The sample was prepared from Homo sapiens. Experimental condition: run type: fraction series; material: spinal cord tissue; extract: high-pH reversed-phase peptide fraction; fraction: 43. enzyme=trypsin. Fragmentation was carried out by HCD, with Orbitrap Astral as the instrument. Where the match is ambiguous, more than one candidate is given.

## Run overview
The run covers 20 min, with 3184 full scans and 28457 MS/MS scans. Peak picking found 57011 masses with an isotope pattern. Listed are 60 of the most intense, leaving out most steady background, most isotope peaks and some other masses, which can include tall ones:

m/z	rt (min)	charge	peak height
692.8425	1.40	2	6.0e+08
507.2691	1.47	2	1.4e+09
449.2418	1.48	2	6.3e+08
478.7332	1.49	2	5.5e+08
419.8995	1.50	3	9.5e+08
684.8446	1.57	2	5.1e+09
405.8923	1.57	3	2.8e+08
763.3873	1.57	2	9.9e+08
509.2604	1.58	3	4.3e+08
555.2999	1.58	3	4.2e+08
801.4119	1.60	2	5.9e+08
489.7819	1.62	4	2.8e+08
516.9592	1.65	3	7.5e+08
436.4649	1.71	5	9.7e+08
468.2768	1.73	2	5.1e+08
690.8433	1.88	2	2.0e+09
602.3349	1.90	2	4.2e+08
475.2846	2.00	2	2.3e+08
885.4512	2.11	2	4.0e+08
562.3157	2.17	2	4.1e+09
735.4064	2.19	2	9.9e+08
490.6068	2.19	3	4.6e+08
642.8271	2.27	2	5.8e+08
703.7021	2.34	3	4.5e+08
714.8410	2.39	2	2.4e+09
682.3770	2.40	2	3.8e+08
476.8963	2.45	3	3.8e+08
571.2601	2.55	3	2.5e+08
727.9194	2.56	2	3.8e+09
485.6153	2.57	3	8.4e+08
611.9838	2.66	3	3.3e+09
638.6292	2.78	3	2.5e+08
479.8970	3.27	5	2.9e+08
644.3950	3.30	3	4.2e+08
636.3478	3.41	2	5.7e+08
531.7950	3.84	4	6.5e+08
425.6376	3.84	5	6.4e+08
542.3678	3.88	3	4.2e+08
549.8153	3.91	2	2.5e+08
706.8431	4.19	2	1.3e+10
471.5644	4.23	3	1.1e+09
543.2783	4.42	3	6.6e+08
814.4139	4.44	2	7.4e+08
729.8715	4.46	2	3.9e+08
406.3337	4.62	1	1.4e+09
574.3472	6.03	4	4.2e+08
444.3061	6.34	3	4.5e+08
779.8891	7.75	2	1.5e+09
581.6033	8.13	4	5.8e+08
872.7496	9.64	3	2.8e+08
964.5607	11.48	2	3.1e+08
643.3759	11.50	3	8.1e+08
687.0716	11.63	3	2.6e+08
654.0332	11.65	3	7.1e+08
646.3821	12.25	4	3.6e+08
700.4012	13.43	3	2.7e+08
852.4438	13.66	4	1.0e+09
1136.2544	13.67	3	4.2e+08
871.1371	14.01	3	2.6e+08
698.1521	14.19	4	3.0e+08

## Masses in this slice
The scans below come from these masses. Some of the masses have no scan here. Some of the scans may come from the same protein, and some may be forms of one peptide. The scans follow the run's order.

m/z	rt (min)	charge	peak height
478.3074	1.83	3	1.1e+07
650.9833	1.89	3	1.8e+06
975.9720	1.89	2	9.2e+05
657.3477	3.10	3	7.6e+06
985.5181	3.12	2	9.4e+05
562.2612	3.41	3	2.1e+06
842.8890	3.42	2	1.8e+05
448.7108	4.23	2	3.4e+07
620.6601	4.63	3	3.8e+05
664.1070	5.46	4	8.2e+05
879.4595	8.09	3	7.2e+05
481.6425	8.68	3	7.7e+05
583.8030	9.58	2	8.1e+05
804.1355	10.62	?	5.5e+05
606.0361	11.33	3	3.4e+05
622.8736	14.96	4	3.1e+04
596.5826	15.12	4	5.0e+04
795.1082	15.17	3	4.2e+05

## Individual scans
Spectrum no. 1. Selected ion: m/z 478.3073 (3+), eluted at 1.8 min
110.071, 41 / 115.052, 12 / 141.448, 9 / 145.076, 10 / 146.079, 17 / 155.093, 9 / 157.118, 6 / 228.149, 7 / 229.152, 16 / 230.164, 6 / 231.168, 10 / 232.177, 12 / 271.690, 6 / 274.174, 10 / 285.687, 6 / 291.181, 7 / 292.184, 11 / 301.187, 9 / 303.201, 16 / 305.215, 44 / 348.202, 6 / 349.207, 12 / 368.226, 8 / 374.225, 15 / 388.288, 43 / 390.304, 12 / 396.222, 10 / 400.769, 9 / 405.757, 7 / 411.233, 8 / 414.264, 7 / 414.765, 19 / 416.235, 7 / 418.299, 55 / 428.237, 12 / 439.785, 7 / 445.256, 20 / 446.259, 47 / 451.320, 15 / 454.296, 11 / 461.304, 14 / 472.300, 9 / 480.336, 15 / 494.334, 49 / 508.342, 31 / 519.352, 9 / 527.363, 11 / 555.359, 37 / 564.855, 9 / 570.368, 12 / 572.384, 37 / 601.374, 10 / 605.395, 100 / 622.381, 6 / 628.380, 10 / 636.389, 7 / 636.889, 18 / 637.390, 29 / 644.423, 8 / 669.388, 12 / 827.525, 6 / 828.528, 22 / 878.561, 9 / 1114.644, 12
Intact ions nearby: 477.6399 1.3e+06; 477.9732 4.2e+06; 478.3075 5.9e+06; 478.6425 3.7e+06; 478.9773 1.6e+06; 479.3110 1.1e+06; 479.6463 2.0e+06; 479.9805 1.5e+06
Labelled peaks: 451.32 y1; 878.56 y5; 439.79 y5++; 418.30 b1; 555.36 b2; 390.30 a1; 527.36 a2; 110.07 imm. H; 305.22 tag ion
Best candidate: (tmtpro)-LHNLISK(tmtpro) [probable]
Source protein: Transformation/transcription domain-associated protein (TRRAP, Q9Y4A5)

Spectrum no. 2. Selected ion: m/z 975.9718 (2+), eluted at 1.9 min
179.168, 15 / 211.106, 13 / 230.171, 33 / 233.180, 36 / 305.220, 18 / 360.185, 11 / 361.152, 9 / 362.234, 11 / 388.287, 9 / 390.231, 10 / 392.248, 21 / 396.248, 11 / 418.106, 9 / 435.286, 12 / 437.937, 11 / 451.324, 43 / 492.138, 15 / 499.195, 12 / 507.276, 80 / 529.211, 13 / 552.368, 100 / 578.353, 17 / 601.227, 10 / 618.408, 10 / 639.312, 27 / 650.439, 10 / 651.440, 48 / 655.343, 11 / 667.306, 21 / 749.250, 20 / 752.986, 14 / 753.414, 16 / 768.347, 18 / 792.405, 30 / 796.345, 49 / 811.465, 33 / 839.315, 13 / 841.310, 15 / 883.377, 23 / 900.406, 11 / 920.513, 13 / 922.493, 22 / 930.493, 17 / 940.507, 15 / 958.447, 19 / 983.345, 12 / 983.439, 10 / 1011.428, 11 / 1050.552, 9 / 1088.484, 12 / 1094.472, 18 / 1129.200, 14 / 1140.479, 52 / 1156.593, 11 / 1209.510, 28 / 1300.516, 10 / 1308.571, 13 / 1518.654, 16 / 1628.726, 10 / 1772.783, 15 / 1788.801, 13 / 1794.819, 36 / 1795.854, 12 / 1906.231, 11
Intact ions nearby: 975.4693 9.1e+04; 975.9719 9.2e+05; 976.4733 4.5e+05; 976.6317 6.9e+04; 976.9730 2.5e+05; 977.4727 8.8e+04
Labelled peaks: 451.32 y1; 552.37 y2; 651.44 y3; 811.47 y4; 940.51 y5; 392.25 b1; 507.28 b2; 667.31 b3; 796.35 b4; 883.38 b5; 1011.43 b6; 1140.48 b7; 1300.52 b8; 922.49 y5-H2O; 1050.55 y6-H2O; 639.31 a3; 768.35 a4; 983.44 a6; 361.15 int C(cam)VT; 492.14 int DC(cam)ES
Best candidate: (tmtpro)-SDC(cam)ESQEC(cam)VTK(tmtpro) [secure]
Source protein: LanC-like protein 2 (LANCL2, Q9NS86)

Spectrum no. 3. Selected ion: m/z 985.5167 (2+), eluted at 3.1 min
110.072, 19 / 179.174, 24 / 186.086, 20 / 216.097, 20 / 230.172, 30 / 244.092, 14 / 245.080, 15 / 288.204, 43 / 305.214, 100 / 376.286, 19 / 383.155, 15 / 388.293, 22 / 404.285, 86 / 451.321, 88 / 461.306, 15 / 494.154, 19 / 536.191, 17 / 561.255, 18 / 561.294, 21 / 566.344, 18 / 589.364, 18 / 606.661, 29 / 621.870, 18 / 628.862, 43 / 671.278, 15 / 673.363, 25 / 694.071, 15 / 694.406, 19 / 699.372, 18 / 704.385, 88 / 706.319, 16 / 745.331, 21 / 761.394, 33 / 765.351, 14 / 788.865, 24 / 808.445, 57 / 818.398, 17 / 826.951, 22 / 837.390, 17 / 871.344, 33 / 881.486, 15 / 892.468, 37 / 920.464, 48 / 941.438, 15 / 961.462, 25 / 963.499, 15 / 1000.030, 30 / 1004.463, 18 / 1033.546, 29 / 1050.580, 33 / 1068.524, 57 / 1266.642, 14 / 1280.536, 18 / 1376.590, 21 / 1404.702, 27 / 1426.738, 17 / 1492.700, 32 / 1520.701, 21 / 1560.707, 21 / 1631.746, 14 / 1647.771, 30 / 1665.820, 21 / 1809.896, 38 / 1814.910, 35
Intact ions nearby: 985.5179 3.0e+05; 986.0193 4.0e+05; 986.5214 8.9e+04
Labelled peaks: 451.32 y1; 566.34 y2; 694.41 y3; 808.45 y4; 1050.58 y6; 1266.64 y8; 404.29 b1; 461.31 b2; 589.36 b3; 704.39 b4; 920.46 b6; 1033.55 b7; 1404.70 b10; 1492.70 y10-NH3; 376.29 a1; 892.47 a6; 305.21 tag ion
Best candidate: (tmtpro)-VGQDSELENQDK(tmtpro) [secure]
Source protein: Cytoplasmic dynein 1 intermediate chain 1 (DYNC1I1, O14576)

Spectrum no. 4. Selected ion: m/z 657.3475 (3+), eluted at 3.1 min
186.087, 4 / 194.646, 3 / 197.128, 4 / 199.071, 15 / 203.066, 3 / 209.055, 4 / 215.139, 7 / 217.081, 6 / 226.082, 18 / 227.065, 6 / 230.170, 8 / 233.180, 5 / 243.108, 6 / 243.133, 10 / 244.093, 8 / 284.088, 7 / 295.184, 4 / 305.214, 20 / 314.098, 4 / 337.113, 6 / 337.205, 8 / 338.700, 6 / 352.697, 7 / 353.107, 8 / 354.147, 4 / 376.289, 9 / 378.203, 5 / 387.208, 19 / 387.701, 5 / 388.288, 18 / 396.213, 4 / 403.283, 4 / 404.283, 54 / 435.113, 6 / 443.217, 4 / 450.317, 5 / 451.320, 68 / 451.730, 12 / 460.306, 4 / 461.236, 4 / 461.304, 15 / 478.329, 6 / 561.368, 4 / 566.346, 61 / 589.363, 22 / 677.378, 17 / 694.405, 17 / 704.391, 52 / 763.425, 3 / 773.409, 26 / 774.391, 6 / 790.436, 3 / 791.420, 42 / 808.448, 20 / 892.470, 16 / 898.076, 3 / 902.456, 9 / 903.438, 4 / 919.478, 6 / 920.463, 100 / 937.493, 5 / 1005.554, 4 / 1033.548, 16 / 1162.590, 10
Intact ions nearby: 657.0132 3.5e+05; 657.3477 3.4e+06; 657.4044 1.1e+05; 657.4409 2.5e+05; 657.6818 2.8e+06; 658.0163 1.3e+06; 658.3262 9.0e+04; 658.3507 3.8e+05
Same neutral mass as scan 3, at another charge and at about the same time. The peaks in common include that scan's b3, b4, b6, b7, y1, y2, y3 and y4.
Labelled peaks: 451.32 y1; 566.35 y2; 694.41 y3; 808.45 y4; 937.49 y5; 404.28 b1; 461.30 b2; 589.36 b3; 704.39 b4; 791.42 b5; 920.46 b6; 1033.55 b7; 1162.59 b8; 677.38 y3-NH3; 338.70 y3-H2O++; 790.44 y4-H2O; 396.21 y4-NH3++; 919.48 y5-H2O; 773.41 b5-H2O; 774.39 b5-NH3; 902.46 b6-H2O; 903.44 b6-NH3; 376.29 a1; 561.37 a3; 763.43 a5; 892.47 a6; 1005.55 a7; 186.09 int GQ; 199.07 int SE-H2O; 203.07 int DS; 215.14 int EL-CO; 217.08 int SE; 243.11 int NQ; 243.13 int EL; 244.09 int QD; 305.21 tag ion
Best candidate: (tmtpro)-VGQDSELENQDK(tmtpro) [secure]
Source protein: Cytoplasmic dynein 1 intermediate chain 1 (DYNC1I1, O14576)

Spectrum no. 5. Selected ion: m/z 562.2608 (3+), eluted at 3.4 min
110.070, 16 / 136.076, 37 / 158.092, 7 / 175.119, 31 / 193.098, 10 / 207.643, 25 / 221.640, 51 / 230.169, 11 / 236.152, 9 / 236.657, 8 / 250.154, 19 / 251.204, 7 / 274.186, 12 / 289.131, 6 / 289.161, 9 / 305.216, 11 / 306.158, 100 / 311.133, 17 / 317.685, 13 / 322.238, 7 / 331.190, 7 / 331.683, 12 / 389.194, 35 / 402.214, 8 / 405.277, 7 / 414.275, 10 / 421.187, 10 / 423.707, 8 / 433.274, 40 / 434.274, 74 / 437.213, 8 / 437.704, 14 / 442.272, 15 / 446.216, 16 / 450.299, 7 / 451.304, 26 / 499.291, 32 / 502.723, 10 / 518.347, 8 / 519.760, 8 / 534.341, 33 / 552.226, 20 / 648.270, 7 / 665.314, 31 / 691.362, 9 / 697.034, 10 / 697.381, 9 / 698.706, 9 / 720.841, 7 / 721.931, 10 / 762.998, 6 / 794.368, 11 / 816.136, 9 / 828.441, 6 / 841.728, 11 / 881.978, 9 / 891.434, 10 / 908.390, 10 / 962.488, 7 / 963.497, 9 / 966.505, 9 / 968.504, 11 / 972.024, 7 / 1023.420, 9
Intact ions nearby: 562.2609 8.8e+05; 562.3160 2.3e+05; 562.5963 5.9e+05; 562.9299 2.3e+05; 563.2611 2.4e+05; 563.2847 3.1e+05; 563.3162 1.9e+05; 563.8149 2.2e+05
Labelled peaks: 175.12 y1; 306.16 y2; 421.19 y3; 552.23 y4; 665.31 y5; 794.37 y6; 908.39 y7; 1023.42 y8; 442.27 b1; 221.64 b1++; 499.29 b2; 250.15 b2++; 331.68 b3++; 389.19 b4++; 891.43 b5; 446.22 b5++; 158.09 y1-NH3; 289.13 y2-NH3; 437.21 b5-H2O++; 437.70 b5-NH3++; 414.28 a1; 110.07 imm. H; 136.08 imm. Y; 305.22 tag ion
Best candidate: (tmtpro)-HGYDNELMDMR [secure]
Source protein: Glycerophosphocholine cholinephosphodiesterase ENPP6 (ENPP6, Q6UWR7)

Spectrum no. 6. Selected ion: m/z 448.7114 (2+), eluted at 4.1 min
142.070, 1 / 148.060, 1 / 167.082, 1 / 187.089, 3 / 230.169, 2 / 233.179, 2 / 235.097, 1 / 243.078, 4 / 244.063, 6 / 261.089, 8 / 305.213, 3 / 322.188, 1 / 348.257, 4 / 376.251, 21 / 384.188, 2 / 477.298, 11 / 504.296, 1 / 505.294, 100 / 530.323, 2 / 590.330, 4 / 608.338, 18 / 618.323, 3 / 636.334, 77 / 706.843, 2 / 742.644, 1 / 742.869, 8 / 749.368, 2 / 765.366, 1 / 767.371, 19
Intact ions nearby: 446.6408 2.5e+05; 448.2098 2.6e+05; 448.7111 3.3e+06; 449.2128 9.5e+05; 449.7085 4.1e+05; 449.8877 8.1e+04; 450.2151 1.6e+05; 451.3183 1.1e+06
Labelled peaks: nothing assigned
Best candidate: unidentified

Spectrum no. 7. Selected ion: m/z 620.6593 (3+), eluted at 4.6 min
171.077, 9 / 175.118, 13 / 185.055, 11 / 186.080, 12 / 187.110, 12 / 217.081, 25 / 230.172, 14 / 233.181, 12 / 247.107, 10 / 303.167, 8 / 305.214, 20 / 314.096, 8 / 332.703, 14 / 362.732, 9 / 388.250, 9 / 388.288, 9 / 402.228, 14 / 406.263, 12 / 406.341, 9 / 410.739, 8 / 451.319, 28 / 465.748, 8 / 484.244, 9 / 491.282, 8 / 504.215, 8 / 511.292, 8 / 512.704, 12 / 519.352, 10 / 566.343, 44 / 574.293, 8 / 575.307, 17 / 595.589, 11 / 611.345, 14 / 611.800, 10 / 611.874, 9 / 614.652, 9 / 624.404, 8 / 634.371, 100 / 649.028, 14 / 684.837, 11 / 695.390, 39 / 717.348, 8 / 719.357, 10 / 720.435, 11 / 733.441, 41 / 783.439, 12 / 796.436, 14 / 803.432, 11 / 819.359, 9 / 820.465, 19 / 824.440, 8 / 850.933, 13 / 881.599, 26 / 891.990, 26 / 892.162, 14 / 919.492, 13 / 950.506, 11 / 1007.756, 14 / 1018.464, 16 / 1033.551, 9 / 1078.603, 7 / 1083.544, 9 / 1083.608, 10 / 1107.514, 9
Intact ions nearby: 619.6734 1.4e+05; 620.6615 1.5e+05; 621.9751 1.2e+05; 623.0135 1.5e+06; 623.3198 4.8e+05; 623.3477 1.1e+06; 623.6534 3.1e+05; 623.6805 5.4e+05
Labelled peaks: 451.32 y1; 566.34 y2; 695.39 y3; 824.44 y4; 406.26 b1; 519.35 b2; 634.37 b3; 733.44 b4; 820.47 b5; 719.36 y10-NH3++; 614.65 parent-H2O+++; 305.21 tag ion
Best candidate: (tmtpro)-TLDVSTDEEDK(tmtpro) [secure]
Source protein: Intron Large complex component GCFC2 (GCFC2, P16383)

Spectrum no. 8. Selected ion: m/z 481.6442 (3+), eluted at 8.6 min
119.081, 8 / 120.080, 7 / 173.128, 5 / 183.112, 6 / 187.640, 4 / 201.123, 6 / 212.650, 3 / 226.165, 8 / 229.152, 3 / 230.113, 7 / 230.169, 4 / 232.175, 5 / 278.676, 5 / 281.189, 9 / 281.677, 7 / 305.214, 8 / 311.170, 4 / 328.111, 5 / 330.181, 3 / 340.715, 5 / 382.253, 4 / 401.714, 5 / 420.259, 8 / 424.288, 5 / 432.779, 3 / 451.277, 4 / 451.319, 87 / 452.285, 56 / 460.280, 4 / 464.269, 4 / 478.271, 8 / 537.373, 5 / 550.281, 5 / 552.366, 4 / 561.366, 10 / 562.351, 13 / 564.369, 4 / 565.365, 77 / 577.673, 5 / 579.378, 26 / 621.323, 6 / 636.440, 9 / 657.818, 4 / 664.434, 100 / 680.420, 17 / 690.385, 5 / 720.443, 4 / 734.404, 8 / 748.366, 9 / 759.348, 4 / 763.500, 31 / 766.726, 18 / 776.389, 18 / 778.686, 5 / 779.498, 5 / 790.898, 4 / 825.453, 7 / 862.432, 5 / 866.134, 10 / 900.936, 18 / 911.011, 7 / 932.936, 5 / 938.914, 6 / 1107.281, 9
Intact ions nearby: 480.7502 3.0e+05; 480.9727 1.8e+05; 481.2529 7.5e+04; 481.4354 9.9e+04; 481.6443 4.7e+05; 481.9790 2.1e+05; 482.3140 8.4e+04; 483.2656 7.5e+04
Labelled peaks: 451.32 y1; 226.17 y1++; 579.38 y2; 680.42 y3; 340.72 y3++; 779.50 y4; 452.29 b1; 565.37 b2; 664.43 b3; 763.50 b4; 561.37 y2-H2O; 562.35 y2-NH3; 281.68 y2-NH3++; 424.29 a1; 537.37 a2; 636.44 a3; 173.13 int VT-CO; 183.11 int VT-H2O; 201.12 int VT; 230.11 int TQ; 120.08 imm. F; 305.21 tag ion
Best candidate: (tmtpro)-FLVVTQK(tmtpro) [secure]
Source protein: E3 ubiquitin-protein ligase HUWE1 (HUWE1, Q7Z6Z7)

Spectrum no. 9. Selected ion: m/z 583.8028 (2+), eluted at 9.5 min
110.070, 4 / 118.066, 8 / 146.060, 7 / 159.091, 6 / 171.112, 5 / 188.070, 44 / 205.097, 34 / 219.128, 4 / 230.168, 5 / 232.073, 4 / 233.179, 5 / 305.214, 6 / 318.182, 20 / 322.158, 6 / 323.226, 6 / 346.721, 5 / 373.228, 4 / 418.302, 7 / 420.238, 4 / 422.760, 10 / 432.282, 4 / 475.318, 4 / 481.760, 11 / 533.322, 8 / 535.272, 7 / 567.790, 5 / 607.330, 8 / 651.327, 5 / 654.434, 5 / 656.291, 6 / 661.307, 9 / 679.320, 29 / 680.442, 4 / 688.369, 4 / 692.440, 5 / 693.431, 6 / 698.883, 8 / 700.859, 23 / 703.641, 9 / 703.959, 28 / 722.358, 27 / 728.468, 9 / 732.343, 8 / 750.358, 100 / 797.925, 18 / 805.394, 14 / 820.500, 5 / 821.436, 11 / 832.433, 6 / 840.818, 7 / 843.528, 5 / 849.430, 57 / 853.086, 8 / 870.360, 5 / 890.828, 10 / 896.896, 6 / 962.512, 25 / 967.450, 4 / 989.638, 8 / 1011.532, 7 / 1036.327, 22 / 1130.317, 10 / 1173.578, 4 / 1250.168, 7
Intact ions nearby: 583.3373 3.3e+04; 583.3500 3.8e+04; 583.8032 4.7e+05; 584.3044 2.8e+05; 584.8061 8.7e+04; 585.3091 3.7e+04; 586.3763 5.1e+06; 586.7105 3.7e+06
Labelled peaks: 205.10 y1; 318.18 y2; 420.24 b1; 535.27 b2; 679.32 b4; 750.36 b5; 849.43 b6; 962.51 b7; 661.31 b4-H2O; 732.34 b5-H2O; 651.33 a4; 821.44 a6; 159.09 imm. W; 305.21 tag ion
Best candidate: (tmtpro)-DDGSAVIW [secure]
Source protein: Coactosin-like protein (COTL1, Q14019)

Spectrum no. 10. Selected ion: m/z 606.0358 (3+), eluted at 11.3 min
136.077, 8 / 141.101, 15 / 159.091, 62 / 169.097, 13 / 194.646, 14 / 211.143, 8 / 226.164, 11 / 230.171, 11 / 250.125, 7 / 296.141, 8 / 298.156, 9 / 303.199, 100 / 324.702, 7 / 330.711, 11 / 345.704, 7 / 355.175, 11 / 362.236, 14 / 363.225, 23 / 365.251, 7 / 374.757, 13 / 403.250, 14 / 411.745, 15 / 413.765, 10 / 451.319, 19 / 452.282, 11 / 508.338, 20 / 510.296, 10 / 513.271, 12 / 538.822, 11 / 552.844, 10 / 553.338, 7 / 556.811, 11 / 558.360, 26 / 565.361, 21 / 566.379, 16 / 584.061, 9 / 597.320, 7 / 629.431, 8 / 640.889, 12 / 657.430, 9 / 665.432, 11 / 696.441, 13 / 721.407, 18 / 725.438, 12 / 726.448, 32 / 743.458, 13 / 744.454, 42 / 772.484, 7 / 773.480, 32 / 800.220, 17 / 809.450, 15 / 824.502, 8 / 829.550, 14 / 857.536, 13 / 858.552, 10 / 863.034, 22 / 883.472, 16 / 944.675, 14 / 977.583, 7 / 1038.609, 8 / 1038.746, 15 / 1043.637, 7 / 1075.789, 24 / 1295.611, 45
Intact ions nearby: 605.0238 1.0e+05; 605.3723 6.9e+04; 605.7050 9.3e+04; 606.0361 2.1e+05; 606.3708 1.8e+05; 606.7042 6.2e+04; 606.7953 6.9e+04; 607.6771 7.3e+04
Labelled peaks: 451.32 y1; 226.16 y1++; 508.34 y2; 303.20 y3++; 773.48 y5; 362.24 b1; 558.36 b3; 657.43 b4; 744.45 b5; 857.54 b6; 1043.64 b7; 726.45 b5-H2O; 629.43 a4; 829.55 a6; 355.18 int WPA; 159.09 imm. W
Best candidate: (tmtpro)-GPVVSLWPAPGK(tmtpro) [secure]
Source protein: Glycerophosphocholine cholinephosphodiesterase ENPP6 (ENPP6, Q6UWR7)

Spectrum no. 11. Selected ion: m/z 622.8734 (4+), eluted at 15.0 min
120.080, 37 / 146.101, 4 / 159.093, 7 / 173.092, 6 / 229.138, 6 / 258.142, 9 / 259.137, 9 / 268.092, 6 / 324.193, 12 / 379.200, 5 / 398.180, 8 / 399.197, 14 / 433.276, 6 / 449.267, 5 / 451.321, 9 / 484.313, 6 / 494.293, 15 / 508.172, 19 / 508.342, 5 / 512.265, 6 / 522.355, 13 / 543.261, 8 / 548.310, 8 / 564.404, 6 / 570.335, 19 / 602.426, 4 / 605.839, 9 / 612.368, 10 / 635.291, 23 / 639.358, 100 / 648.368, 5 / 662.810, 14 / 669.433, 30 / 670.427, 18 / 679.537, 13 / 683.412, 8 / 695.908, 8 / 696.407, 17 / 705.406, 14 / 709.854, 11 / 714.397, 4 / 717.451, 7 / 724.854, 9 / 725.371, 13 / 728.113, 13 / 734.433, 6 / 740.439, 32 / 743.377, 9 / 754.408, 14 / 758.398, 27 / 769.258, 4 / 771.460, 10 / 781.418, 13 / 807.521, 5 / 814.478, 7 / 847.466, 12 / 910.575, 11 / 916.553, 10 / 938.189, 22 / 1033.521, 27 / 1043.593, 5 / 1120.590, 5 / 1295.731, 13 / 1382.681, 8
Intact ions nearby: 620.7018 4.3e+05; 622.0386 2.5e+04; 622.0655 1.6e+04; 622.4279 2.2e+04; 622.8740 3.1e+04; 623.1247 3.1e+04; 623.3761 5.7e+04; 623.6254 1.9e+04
Labelled peaks: 451.32 y1; 522.36 y2; 669.43 y3; 910.58 y5; 433.28 b1; 570.34 b2; 683.41 b3; 548.31 b7++; 1295.73 b9; 648.37 b9++; 740.44 b11++; 639.36 b9-H2O++; 695.91 b10-H2O++; 696.41 b10-NH3++; 120.08 imm. F
Best candidate: (tmtpro)-QHLPLSDLSLAVQLFAK(tmtpro) [secure]
Source protein: Transformation/transcription domain-associated protein (TRRAP, Q9Y4A5)

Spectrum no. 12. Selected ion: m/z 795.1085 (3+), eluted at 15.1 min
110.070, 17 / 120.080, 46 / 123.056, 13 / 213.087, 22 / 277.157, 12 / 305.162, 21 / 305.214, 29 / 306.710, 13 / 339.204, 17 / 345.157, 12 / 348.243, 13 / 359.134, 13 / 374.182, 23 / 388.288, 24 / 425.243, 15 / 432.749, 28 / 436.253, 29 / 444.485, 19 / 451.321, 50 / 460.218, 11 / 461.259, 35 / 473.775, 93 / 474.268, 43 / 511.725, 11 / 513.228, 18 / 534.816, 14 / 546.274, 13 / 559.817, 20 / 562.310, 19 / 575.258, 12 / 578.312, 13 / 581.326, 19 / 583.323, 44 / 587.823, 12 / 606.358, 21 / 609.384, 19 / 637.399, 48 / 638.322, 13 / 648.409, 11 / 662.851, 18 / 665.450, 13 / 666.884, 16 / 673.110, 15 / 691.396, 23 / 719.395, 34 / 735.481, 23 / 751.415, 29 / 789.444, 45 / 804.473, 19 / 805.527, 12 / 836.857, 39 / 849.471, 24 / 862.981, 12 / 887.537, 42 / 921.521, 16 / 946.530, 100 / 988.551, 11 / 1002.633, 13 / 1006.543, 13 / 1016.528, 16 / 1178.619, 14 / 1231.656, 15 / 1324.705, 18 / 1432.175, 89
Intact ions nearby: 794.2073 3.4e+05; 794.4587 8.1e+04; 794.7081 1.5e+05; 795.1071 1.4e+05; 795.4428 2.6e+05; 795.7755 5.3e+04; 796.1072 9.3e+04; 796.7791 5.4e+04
Labelled peaks: 451.32 y1; 637.40 y2; 849.47 y4; 425.24 y4++; 946.53 y5; 473.78 y5++; 436.25 b1; 583.32 b2; 751.42 b4; 921.52 b6; 1324.71 b10; 1178.62 b9-H2O; 789.44 parent-NH3+++; 339.20 int QLP; 120.08 imm. F; 305.21 tag ion
Best candidate: (tmtpro)-MFPALGFGAQLPPDWK(tmtpro) [secure]
Source protein: Copine-2 (CPNE2, Q96FN4)

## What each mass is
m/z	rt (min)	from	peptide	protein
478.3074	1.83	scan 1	(tmtpro)-LHNLISK(tmtpro)	TRRAP
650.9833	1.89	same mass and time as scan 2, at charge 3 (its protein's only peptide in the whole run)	(tmtpro)-SDC(cam)ESQEC(cam)VTK(tmtpro)	LANCL2 (rests on one peptide)
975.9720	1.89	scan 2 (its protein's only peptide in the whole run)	(tmtpro)-SDC(cam)ESQEC(cam)VTK(tmtpro)	LANCL2 (rests on one peptide)
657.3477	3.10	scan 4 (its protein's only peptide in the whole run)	(tmtpro)-VGQDSELENQDK(tmtpro)	DYNC1I1 (rests on one peptide)
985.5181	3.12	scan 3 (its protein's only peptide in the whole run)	(tmtpro)-VGQDSELENQDK(tmtpro)	DYNC1I1 (rests on one peptide)
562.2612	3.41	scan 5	(tmtpro)-HGYDNELMDMR	ENPP6
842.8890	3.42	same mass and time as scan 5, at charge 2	(tmtpro)-HGYDNELMDMR	ENPP6
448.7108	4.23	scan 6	unknown	-
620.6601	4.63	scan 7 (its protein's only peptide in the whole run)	(tmtpro)-TLDVSTDEEDK(tmtpro)	GCFC2 (rests on one peptide)
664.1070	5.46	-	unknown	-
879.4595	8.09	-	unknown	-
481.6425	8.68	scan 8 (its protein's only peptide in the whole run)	(tmtpro)-FLVVTQK(tmtpro)	HUWE1 (rests on one peptide)
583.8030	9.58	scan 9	(tmtpro)-DDGSAVIW	COTL1
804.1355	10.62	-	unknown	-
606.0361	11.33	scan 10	(tmtpro)-GPVVSLWPAPGK(tmtpro)	ENPP6
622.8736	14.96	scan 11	(tmtpro)-QHLPLSDLSLAVQLFAK(tmtpro)	TRRAP
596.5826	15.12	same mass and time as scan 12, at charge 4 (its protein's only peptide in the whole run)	(tmtpro)-MFPALGFGAQLPPDWK(tmtpro)	CPNE2 (rests on one peptide)
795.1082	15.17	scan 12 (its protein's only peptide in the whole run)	(tmtpro)-MFPALGFGAQLPPDWK(tmtpro)	CPNE2 (rests on one peptide)

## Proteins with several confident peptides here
- Scans 1 and 11: 2 peptides of Transformation/transcription domain-associated protein (TRRAP, Q9Y4A5). These scans cover residues 388-404 and 3434-3440 of its 3859 residues.
- Scans 5 and 10: 2 peptides of Glycerophosphocholine cholinephosphodiesterase ENPP6 (ENPP6, Q6UWR7). These scans cover residues 271-282 and 354-364 of its 440 residues.